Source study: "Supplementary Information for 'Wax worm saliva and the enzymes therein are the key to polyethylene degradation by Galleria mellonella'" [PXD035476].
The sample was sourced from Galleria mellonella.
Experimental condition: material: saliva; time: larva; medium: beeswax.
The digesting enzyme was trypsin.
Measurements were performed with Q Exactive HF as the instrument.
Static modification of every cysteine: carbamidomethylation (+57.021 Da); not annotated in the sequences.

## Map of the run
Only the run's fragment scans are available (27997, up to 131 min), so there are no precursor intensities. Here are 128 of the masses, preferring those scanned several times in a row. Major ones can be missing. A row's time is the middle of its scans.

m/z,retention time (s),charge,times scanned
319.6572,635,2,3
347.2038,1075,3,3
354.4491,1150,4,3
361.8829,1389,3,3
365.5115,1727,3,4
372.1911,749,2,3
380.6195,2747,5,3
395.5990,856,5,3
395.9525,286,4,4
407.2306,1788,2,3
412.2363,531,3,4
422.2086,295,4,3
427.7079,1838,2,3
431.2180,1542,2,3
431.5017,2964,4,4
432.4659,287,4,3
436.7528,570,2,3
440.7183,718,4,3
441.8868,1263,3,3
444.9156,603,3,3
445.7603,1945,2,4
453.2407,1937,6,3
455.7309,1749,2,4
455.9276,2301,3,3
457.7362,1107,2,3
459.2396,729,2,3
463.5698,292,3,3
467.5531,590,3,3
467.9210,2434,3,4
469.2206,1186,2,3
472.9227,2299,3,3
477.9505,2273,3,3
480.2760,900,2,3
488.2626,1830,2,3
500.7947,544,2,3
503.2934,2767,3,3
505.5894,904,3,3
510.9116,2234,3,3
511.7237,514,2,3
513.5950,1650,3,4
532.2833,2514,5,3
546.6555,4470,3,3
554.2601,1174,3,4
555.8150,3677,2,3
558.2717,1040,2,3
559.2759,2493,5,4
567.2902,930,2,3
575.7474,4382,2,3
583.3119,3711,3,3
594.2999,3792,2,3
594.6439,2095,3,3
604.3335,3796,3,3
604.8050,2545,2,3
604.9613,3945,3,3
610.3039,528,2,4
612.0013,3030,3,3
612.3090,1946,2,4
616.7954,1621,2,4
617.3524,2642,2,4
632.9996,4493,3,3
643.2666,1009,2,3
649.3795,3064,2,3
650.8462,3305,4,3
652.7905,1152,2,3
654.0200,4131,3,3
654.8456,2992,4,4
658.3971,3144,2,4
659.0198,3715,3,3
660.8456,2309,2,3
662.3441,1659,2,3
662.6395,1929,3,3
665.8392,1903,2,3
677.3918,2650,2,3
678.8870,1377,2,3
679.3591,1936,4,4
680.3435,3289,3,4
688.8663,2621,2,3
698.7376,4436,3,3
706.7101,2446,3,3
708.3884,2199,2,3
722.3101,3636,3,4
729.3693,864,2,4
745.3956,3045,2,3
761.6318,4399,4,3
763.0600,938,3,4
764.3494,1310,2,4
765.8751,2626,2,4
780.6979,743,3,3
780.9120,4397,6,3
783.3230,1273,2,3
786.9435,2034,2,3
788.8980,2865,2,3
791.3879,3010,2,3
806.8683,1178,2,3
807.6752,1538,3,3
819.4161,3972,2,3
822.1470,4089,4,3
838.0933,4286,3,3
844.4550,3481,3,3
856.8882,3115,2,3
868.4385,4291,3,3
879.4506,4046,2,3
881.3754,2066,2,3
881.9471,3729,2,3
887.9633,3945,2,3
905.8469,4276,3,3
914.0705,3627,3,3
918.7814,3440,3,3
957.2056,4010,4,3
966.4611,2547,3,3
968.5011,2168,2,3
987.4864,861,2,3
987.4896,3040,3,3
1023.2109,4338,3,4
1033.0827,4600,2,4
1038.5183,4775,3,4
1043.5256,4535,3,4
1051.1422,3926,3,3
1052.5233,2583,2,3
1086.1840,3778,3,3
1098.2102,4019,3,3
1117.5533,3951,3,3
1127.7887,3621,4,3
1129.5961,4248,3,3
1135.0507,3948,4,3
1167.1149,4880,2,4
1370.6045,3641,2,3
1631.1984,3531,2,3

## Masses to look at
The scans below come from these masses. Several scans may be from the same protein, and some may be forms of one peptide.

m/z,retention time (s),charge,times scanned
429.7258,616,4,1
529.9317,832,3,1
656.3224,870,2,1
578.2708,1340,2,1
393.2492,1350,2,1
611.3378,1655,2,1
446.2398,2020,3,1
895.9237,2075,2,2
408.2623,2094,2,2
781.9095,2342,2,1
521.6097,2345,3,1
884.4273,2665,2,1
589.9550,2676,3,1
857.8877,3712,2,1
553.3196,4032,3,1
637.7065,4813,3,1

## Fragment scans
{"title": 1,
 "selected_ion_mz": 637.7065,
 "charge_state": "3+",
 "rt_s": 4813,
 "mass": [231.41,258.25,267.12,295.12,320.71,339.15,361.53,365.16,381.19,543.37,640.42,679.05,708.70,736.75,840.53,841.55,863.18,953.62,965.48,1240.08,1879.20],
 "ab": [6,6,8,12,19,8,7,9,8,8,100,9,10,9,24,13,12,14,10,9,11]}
Best hit: SVN(deam)GVISDALLSIPAIIAR isolated at M+1 (prob. 60%)
Source protein: Lipase 3-like (LOC113510451, A0A6J1W9E7), if the peptide is right
Ions assigned:
mz,ion
320.71,y6^2
543.37,y5
640.42,y6
840.53,y8
953.62,y9

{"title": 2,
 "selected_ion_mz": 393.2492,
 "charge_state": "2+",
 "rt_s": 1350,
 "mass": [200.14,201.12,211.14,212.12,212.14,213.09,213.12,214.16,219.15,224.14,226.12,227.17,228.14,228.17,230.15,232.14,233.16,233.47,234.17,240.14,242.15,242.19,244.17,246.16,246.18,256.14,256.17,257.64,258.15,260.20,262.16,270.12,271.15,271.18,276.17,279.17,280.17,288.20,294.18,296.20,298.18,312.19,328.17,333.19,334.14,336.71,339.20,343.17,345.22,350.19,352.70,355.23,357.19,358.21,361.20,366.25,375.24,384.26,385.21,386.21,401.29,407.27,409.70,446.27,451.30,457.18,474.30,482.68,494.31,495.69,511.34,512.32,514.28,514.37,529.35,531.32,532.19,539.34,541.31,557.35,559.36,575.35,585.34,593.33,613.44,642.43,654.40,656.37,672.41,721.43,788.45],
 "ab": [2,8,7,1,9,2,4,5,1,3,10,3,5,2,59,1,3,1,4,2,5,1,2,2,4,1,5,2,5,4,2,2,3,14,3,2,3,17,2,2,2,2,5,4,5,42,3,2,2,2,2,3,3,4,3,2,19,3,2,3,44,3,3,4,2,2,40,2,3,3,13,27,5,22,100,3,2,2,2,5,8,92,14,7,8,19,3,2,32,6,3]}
Best hit: LPTVSIR (prob. 80%)
Source protein: D-erythronate dehydrogenase-like (LOC113515779, A0A6J1WM97), if the peptide is right
Ions assigned:
mz,ion
211.14,b2
271.18,y2-17
279.17,y5-18^2
280.17,int(PTV-18)
288.20,y2
294.18,b3-18
298.18,int(PTV)
312.19,b3
336.71,y6^2
358.21,y3-17
375.24,y3
385.21,int(PTVS)
474.30,y4
557.35,y5-18
575.35,y5
672.41,y6

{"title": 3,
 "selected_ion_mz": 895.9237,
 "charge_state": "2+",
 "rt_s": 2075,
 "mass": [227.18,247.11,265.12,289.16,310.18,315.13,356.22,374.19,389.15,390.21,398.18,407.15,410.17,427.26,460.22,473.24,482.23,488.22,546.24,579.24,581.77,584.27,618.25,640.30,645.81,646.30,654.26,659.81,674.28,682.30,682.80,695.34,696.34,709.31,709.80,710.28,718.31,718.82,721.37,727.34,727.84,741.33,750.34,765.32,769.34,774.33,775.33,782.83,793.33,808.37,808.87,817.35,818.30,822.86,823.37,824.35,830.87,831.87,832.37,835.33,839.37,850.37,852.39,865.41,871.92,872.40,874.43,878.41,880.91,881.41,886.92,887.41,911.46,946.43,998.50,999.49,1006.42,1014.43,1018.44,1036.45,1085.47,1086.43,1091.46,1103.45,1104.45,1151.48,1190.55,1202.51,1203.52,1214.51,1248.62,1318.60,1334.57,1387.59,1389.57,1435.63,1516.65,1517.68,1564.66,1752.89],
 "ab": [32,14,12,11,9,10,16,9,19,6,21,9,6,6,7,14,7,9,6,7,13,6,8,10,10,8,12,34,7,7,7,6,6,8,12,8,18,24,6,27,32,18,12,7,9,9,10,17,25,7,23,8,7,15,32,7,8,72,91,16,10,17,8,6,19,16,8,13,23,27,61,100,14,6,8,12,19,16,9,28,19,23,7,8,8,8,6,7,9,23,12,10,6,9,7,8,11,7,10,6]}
Best hit: not identified

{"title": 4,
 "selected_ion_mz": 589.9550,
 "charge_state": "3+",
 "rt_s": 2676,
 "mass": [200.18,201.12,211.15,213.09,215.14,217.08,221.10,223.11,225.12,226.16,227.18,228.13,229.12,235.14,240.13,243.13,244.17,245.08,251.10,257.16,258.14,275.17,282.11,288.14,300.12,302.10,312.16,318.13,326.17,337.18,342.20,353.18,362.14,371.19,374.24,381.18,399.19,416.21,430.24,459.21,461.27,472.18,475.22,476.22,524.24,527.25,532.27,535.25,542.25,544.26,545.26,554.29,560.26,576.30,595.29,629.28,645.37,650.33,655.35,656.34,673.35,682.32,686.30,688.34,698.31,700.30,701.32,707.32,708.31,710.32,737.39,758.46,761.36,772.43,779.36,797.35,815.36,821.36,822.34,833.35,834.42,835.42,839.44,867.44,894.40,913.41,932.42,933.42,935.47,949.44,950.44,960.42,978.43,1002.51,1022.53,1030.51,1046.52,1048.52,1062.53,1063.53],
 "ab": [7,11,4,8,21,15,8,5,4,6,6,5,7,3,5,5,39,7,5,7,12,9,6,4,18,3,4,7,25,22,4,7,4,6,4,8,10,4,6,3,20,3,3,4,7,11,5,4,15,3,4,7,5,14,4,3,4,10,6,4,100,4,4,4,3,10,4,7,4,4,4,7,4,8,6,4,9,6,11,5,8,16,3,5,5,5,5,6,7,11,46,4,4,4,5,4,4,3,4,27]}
Best hit: EITDTWSYVPDSVQK (prob. 99%)
Source protein: Lipase 3-like (LOC113510451, A0A6J1W9E7)
Ions assigned:
mz,ion
215.14,a2
225.12,b2-18
243.13,b2
257.16,y2-18
258.14,y2-17
275.17,y2
282.11,int(PDS-18)
300.12,int(PDS)
312.16,int(VPD)
318.13,int(TDT)
326.17,b3-18
337.18,y6^2
374.24,y3
399.19,int(VPDS)
459.21,b4
461.27,y4
527.25,int(PDSVQ)
542.25,b5-18
560.26,b5
576.30,y5
655.35,y6-18
673.35,y6
772.43,y7
815.36,b7-18
978.43,b8-18
1022.53,y9

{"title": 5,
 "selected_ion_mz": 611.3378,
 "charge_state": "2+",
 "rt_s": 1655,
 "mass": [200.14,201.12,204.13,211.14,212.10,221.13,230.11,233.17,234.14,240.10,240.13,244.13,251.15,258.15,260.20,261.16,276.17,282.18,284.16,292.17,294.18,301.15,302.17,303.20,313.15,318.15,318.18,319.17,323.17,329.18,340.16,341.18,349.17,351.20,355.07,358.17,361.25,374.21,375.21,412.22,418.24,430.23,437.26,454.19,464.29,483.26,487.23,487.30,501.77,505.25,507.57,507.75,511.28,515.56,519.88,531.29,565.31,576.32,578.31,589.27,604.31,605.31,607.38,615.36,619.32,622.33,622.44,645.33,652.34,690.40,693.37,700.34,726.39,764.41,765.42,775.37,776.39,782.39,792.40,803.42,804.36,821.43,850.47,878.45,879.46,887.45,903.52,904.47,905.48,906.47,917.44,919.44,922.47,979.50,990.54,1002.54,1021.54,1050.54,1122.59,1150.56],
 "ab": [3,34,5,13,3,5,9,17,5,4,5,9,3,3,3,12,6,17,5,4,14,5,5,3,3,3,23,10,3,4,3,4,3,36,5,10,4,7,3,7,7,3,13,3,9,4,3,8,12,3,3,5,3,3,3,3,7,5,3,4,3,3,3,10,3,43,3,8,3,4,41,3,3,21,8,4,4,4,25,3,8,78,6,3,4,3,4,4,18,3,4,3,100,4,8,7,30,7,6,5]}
Best hit: VTVTGAAGFVGSR (prob. 99%)
Source protein: D-erythronate dehydrogenase-like (LOC113515779, A0A6J1WM97)
Ions assigned:
mz,ion
201.12,b2
212.10,int(TGA-18)
230.11,int(TGA)
240.13,int(VTG-18)
244.13,int(VGS)
258.15,int(VTG)
282.18,b3-18
284.16,int(TVT-18)
301.15,int(TGAA)
302.17,int(TVT)
319.17,y3
329.18,int(VTGA)
418.24,y4
565.31,y5
605.31,y6-17
622.33,y6
693.37,y7
764.41,y8
803.42,y9-18
821.43,y9
904.47,y10-18
922.47,y10
1021.54,y11
1122.59,y12

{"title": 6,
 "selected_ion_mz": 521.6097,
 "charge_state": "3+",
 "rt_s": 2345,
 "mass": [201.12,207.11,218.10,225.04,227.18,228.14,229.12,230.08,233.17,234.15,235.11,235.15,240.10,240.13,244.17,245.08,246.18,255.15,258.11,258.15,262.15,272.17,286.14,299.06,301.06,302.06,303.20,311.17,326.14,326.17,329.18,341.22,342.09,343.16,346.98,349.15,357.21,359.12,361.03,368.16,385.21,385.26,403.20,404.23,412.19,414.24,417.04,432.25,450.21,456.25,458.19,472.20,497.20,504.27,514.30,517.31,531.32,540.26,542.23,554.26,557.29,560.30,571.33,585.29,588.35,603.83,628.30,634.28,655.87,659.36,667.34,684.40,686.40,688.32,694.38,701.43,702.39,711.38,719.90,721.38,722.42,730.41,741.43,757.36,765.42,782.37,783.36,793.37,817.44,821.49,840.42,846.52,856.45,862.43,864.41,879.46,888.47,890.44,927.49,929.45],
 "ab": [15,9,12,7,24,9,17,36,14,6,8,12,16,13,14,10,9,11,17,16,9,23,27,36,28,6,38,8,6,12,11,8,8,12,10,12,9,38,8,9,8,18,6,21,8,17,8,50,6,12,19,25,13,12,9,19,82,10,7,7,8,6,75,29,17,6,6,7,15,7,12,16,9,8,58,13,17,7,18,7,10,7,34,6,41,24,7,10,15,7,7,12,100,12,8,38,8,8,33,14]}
Best hit: IINDEVNAYVEGVK (prob. 99%)
Source protein: Lipase 3-like (LOC113510451, A0A6J1W9E7)
Ions assigned:
mz,ion
227.18,b2
246.18,y2
286.14,int(VEG)
303.20,y3
341.22,b3
343.16,int(IND)
349.15,int(NAY)
359.12,int(NDE)
414.24,y4-18
432.25,y4
456.25,b4
458.19,int(NDEV)
472.20,int(INDE)
531.32,y5
557.29,a5
585.29,b5
694.38,y6
765.42,y7
862.43,y8-17
879.46,y8

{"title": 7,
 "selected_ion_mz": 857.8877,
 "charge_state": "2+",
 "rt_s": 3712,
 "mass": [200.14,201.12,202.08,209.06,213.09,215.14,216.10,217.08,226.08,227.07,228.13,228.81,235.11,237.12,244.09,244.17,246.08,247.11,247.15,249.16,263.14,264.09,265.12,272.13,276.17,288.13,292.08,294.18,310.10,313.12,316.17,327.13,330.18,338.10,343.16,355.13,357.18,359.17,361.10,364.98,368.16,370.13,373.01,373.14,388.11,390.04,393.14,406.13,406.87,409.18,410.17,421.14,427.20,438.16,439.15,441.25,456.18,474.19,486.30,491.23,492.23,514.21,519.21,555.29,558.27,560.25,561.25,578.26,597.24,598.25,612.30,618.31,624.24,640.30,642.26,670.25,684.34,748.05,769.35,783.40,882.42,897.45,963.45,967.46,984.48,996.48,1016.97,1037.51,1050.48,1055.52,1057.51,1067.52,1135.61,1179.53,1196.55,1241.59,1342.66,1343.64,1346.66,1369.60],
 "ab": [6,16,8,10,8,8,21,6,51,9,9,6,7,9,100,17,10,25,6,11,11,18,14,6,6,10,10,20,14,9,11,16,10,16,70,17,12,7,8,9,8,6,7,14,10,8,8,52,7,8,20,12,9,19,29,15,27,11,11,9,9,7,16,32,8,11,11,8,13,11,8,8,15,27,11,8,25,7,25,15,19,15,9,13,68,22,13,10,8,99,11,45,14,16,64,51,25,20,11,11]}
Best hit: ENETWASNVENFFK (prob. 99%)
Source protein: Lipase 3-like (LOC113510451, A0A6J1W9E7)
Ions assigned:
mz,ion
216.10,a2
226.08,b2-18
227.07,b2-17
244.09,b2
276.17,y2-18
294.18,y2
343.16,int(NVE)
355.13,b3-18
373.14,b3
441.25,y3
456.18,b4-18
474.19,b4
555.29,y4
612.30,y10-18^2
642.26,b5-18
684.34,y5
783.40,y6
897.45,y7
967.46,y8-17
984.48,y8
1037.51,y9-18
1055.52,y9
1241.59,y10
1342.66,y11

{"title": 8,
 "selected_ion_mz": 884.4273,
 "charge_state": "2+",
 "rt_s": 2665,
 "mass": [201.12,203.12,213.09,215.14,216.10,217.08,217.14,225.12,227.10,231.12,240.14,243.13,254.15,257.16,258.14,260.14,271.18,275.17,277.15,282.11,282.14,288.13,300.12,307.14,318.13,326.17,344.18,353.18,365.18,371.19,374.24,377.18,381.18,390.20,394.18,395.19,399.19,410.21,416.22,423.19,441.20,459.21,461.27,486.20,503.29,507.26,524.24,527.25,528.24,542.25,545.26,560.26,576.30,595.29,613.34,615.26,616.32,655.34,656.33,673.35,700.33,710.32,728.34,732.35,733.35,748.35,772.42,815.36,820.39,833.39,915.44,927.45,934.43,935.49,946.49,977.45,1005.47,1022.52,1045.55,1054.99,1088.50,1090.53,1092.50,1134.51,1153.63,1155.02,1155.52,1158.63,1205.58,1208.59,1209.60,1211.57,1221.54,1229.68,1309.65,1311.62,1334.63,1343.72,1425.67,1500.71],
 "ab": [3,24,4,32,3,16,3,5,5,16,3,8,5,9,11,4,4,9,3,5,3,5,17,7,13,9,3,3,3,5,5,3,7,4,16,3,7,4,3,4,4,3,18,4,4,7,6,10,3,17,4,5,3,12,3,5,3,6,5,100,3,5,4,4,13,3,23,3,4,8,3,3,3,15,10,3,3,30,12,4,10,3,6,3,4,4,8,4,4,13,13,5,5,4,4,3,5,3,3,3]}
Same neutral mass as scan 4, in a different charge state and at about the same time. The peaks in common include that scan's b5, y2, y3, y4, y5, y6, y7 and y9.
Best hit: EITDTWSYVPDSVQK (prob. 99%)
Source protein: Lipase 3-like (LOC113510451, A0A6J1W9E7)
Ions assigned:
mz,ion
213.09,int(PD)
215.14,a2
217.08,int(TD)
225.12,b2-18
243.13,b2
257.16,y2-18
258.14,y2-17
260.14,int(TW-28)
275.17,y2
282.11,int(PDS-18)
288.13,int(TW)
300.12,int(PDS)
318.13,int(TDT)
326.17,b3-18
344.18,b3
374.24,y3
399.19,int(VPDS)
441.20,b4-18
459.21,b4
461.27,y4
527.25,int(PDSVQ)
542.25,b5-18
560.26,b5
576.30,y5
655.34,y6-18
656.33,y6-17
673.35,y6
772.42,y7
815.36,b7-18
935.49,y8
1022.52,y9
1208.59,y10
1209.60,y10+i
1309.65,y11

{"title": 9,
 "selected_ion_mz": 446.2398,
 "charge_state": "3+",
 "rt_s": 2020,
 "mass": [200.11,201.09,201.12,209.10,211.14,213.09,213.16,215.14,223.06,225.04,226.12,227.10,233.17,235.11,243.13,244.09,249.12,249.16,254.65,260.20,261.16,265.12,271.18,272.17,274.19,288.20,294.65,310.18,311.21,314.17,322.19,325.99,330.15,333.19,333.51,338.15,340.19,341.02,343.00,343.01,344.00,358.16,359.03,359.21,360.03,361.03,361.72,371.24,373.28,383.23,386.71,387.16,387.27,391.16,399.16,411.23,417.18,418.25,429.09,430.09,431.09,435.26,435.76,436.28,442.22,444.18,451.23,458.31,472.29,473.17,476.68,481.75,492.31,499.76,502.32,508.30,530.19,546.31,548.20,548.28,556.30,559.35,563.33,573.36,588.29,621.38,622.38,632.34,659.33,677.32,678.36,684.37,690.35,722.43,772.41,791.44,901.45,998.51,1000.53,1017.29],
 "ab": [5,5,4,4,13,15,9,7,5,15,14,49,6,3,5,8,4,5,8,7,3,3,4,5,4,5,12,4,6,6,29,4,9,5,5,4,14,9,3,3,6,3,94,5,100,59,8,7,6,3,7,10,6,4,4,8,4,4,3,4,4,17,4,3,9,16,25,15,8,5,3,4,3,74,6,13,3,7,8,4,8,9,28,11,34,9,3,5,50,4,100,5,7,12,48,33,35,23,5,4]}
Best hit: AGPLPEIAHEFR (prob. 99%)
Source protein: Dolichyl-diphosphooligosaccharide--protein glycosyltransferase subunit 2 (LOC113518279, A0A6J1WT97)
Ions assigned:
mz,ion
226.12,b3
294.65,y4^2
314.17,int(EIA)
322.19,y2
338.15,int(AHE)
340.19,int(LPE)
386.71,y6^2
411.23,int(PEIA)
418.25,b5-18
442.22,y7-18^2
451.23,y3
499.76,y8^2
548.28,int(PEIAH)
556.30,y9^2
588.29,y4
659.33,y5
677.32,int(PEIAHE)
772.41,y6
901.45,y7
998.51,y8

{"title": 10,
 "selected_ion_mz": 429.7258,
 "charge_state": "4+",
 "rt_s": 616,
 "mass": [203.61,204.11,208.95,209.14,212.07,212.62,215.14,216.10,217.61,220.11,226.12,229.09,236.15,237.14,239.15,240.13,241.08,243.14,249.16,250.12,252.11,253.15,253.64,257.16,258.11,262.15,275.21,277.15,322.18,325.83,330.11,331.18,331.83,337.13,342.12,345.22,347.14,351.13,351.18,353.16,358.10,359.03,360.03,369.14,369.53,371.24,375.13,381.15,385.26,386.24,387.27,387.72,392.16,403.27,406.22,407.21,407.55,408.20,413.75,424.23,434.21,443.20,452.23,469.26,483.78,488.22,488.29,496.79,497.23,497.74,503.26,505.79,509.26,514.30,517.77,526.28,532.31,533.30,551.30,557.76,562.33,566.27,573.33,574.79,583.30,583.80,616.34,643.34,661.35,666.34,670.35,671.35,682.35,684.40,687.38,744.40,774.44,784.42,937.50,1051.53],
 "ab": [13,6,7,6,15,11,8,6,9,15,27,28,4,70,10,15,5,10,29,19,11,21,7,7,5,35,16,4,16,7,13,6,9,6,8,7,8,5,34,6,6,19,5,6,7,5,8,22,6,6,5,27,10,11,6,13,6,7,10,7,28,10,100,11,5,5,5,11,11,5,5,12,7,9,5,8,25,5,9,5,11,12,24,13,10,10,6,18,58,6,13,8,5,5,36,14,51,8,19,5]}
Best hit: VHNTVNNYLEEQKK (prob. 99%)
Source protein: Lipase 3-like (LOC113510451, A0A6J1W9E7)
Ions assigned:
mz,ion
209.14,a2
215.14,int(LE-28)
216.10,int(NT)
217.61,b4-18^2
229.09,int(NN)
237.14,b2
243.14,int(LE)
249.16,int(YL-28)
252.11,int(HN)
257.16,int(QK)
258.11,int(EQ)
275.21,y2
277.15,int(YL)
322.18,y5-18^2
331.18,y5^2
351.18,b3
353.16,int(HNT)
385.26,y3-18
386.24,y3-17
387.72,y6^2
392.16,int(NNY)
403.27,y3
424.23,a4
434.21,b4-18
452.23,b4
469.26,y7^2
514.30,y4-18
517.77,y8-17^2
526.28,y8^2
532.31,y4
551.30,b5
574.79,y9-17^2
583.30,y9^2
583.80,y9^2+i
643.34,y5-18
661.35,y5
774.44,y6
937.50,y7
1051.53,y8

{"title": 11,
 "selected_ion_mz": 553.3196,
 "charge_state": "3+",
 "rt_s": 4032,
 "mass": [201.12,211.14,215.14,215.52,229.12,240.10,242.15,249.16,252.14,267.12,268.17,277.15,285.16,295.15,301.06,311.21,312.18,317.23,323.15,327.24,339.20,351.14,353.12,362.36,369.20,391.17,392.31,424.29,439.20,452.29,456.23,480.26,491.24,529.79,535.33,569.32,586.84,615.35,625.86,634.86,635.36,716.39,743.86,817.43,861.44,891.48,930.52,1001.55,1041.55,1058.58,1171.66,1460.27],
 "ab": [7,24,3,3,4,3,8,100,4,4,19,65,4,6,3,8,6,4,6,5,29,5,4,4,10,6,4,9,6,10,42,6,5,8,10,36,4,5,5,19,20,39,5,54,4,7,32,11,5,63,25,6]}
Best hit: YLLPLGALTFLSGHR (prob. 99%)
Source protein: Dolichyl-diphosphooligosaccharide--protein glycosyltransferase subunit 2 (LOC113518279, A0A6J1WT97)
Ions assigned:
mz,ion
201.12,int(LS)
211.14,int(LP)
242.15,int(LGA)
249.16,a2
268.17,int(PLG)
277.15,b2
285.16,y5^2
295.15,y2-17
312.18,y2
339.20,int(PLGA)
369.20,y3
439.20,y4-17
452.29,int(PLGAL)
456.23,y4
529.79,y10^2
569.32,y5
625.86,y12-18^2
634.86,y12^2
635.36,y12^2+i
716.39,y6
817.43,y7
930.52,y8
1001.55,y9
1041.55,y10-17
1058.58,y10
1171.66,y11

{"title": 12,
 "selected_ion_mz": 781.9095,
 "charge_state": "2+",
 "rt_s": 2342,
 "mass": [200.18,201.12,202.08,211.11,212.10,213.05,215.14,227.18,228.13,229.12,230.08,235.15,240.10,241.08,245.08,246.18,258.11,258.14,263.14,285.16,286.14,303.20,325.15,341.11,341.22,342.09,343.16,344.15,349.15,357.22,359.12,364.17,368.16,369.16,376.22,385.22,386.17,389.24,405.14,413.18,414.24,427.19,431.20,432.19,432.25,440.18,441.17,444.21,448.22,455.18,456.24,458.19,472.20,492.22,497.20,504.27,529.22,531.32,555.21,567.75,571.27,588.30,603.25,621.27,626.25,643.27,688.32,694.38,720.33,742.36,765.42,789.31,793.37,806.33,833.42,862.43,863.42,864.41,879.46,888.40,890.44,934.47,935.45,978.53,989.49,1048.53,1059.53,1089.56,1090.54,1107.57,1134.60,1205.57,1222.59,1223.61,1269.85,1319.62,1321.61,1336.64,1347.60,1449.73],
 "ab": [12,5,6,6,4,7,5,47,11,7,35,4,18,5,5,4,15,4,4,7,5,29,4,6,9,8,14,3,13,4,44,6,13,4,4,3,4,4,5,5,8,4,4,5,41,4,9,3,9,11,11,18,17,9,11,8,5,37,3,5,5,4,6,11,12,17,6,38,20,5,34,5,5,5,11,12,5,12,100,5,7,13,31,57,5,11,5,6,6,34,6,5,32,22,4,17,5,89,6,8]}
The same neutral mass as scan 6, at another charge and at about the same time. The peaks in common include that scan's b4, y2, y3, y4, y5, y6, y7 and y8.
Best hit: IINDEVNAYVEGVK (prob. 99%)
Source protein: Lipase 3-like (LOC113510451, A0A6J1W9E7)
Ions assigned:
mz,ion
201.12,int(EV-28)
202.08,int(ND-28)
211.11,int(EV-18)
227.18,b2
228.13,int(IN)
229.12,int(EV)
230.08,int(ND)
235.15,int(YV-28)
245.08,int(DE)
246.18,y2
263.14,int(YV)
285.16,int(VNA)
286.14,int(VEG)
303.20,y3
341.11,int(NDE-18)
341.22,b3
343.16,int(IND)
344.15,int(DEV)
349.15,int(NAY)
359.12,int(NDE)
414.24,y4-18
432.25,y4
448.22,int(VNAY)
456.24,b4
458.19,int(NDEV)
472.20,int(INDE)
531.32,y5
694.38,y6
765.42,y7
862.43,y8-17
879.46,y8
978.53,y9
1089.56,y10-18
1090.54,y10-17
1107.57,y10
1205.57,y11-17
1222.59,y11
1319.62,y12-17
1336.64,y12
1449.73,y13

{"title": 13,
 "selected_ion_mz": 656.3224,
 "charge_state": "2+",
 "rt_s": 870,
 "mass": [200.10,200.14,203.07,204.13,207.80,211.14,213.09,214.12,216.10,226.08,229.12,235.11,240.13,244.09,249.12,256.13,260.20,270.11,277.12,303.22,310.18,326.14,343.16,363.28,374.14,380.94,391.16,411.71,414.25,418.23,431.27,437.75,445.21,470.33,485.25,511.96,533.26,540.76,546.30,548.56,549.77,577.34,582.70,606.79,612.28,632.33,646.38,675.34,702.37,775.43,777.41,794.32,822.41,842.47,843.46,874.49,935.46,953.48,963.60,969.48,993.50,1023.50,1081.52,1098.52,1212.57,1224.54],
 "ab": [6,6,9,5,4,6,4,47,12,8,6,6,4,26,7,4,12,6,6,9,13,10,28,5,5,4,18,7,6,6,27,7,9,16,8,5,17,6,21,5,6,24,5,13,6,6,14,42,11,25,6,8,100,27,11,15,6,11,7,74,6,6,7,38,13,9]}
Best hit: VNEFFEDQKR (prob. 99%)
Source protein: Lipase 3-like (LOC113510451, A0A6J1W9E7)
Ions assigned:
mz,ion
214.12,b2
216.10,int(NE-28)
226.08,int(NE-18)
244.09,int(NE)
249.12,int(EF-28)
277.12,int(EF)
303.22,y2
326.14,b3-17
343.16,b3
391.16,int(NEF)
411.71,y6^2
414.25,y3-17
431.27,y3
485.25,y7^2
540.76,y8-18^2
546.30,y4
549.77,y8^2
606.79,y9^2
675.34,y5
822.41,y6
969.48,y7
1098.52,y8
1212.57,y9

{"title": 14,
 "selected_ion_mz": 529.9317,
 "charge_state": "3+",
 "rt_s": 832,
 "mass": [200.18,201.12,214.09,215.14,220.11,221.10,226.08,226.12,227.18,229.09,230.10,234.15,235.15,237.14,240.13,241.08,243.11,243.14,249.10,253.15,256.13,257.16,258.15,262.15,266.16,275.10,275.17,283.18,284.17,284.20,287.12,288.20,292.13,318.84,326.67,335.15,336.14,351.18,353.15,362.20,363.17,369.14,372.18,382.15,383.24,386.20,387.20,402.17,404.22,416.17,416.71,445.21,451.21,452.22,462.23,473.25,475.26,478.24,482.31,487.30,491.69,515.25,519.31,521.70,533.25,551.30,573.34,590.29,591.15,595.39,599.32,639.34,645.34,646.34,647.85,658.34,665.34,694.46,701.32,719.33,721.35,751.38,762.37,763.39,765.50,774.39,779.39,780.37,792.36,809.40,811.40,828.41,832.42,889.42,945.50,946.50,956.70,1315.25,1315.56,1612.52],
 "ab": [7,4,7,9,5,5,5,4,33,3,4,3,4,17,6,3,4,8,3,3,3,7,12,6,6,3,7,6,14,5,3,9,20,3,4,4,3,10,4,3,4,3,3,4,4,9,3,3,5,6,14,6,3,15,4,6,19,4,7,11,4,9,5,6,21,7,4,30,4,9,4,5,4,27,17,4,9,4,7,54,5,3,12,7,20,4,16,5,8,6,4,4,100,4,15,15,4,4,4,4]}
Relative to scan 10, this peptide measures about 128.10 Da lighter. Recurring here: scan 10's b2, b3, b4 and b5. Moved by the same mass: that scan's y3 to 275.17 (y2 here), y4 to 404.22 (y3 here), y5 to 533.25 (y4 here), y6 to 646.34 (y5 here), y7 to 809.40 (y6 here).
Best hit: VHNTVNNYLEEQK (prob. 99%)
Source protein: Lipase 3-like (LOC113510451, A0A6J1W9E7)
Ions assigned:
mz,ion
237.14,b2
257.16,y2-18
258.15,y2-17
275.17,y2
351.18,b3
386.20,y3-18
404.22,y3
452.22,b4
462.23,y7^2
515.25,y4-18
533.25,y4
551.30,b5
646.34,y5
665.34,b6
779.39,b7
809.40,y6
Probable second peptide in the scan: YQAVIVVHK, charge 2, m/z 528.82; its peaks: y2 284.17, b2 292.13, b3 363.17, y3 383.24, y4 482.31, y5 595.39, y6 694.46, y7 765.50

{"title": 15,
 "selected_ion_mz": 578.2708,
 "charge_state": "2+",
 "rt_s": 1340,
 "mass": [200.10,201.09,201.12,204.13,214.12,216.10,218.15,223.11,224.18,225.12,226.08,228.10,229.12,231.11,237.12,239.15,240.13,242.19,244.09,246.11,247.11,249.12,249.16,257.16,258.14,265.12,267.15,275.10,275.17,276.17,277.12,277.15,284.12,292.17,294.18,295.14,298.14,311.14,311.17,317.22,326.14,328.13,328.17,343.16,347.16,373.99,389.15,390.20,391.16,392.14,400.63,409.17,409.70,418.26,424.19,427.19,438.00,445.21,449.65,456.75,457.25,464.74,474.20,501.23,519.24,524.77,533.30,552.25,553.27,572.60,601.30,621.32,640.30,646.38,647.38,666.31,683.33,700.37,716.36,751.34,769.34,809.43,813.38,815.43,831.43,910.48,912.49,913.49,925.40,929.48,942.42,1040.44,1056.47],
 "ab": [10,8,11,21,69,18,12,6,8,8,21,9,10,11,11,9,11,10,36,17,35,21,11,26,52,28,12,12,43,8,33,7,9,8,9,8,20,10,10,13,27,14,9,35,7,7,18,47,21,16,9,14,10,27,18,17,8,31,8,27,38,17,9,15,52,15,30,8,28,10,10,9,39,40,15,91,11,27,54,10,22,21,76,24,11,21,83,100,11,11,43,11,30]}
Relative to scan 13, the neutral mass is about 156.10 Da lighter. The peaks in common include scan 13's b2 and b3. Moved by the same mass: scan 13's y3 to 275.17 (y2 here), y4 to 390.20 (y3 here), y5 to 519.24 (y4 here), y6 to 666.31 (y5 here), y7 to 813.38 (y6 here).
Best hit: VNEFFEDQK (prob. 99%)
Source protein: Lipase 3-like (LOC113510451, A0A6J1W9E7)
Ions assigned:
mz,ion
214.12,b2
257.16,y2-18
258.14,y2-17
275.17,y2
326.14,b3-17
343.16,b3
390.20,y3
391.16,int(NEF)
392.14,int(FED)
424.19,int(EFF)
501.23,y4-18
519.24,y4
666.31,y5
813.38,y6
925.40,y7-17
942.42,y7
1056.47,y8

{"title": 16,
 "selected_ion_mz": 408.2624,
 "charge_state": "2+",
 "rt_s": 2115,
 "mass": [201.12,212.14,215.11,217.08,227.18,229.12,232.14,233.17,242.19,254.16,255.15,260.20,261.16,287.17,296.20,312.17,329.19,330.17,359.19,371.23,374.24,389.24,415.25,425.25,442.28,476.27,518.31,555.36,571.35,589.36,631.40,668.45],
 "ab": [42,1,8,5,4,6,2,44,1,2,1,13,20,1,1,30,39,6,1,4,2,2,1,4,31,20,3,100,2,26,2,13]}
Best hit: none found

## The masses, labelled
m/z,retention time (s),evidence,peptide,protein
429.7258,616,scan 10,VHNTVNNYLEEQKK,Lipase 3-like (A0A6J1W9E7)
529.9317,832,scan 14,VHNTVNNYLEEQK,Lipase 3-like (A0A6J1W9E7)
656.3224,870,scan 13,VNEFFEDQKR,Lipase 3-like (A0A6J1W9E7)
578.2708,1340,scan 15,VNEFFEDQK,Lipase 3-like (A0A6J1W9E7)
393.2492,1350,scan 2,LPTVSIR (uncertain),"D-erythronate dehydrogenase-like (A0A6J1WM97), if the peptide is right"
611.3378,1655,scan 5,VTVTGAAGFVGSR,D-erythronate dehydrogenase-like (A0A6J1WM97)
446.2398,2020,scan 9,AGPLPEIAHEFR,Dolichyl-diphosphooligosaccharide--protein glycosyltransferase subunit 2 (A0A6J1WT97)
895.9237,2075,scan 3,unknown,-
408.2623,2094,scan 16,unknown,-
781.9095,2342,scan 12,IINDEVNAYVEGVK,Lipase 3-like (A0A6J1W9E7)
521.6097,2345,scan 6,IINDEVNAYVEGVK,Lipase 3-like (A0A6J1W9E7)
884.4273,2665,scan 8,EITDTWSYVPDSVQK,Lipase 3-like (A0A6J1W9E7)
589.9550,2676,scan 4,EITDTWSYVPDSVQK,Lipase 3-like (A0A6J1W9E7)
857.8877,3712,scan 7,ENETWASNVENFFK,Lipase 3-like (A0A6J1W9E7)
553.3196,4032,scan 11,YLLPLGALTFLSGHR,Dolichyl-diphosphooligosaccharide--protein glycosyltransferase subunit 2 (A0A6J1WT97)
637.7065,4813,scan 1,SVN(deam)GVISDALLSIPAIIAR isolated at M+1 (uncertain),"Lipase 3-like (A0A6J1W9E7), if the peptide is right"

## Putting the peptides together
- Scans 4, 6, 7, 8, 10, 12, 13, 14 and 15: 7 peptides of Lipase 3-like (LOC113510451, A0A6J1W9E7). These scans cover residues 18-31, 37-46, 62-89 and 94-108 of its 498 residues. Scan 1 may belong here too.
- Scans 9 and 11: 2 peptides of Dolichyl-diphosphooligosaccharide--protein glycosyltransferase subunit 2 (LOC113518279, A0A6J1WT97). These scans cover residues 512-523 and 597-611 of its 624 residues.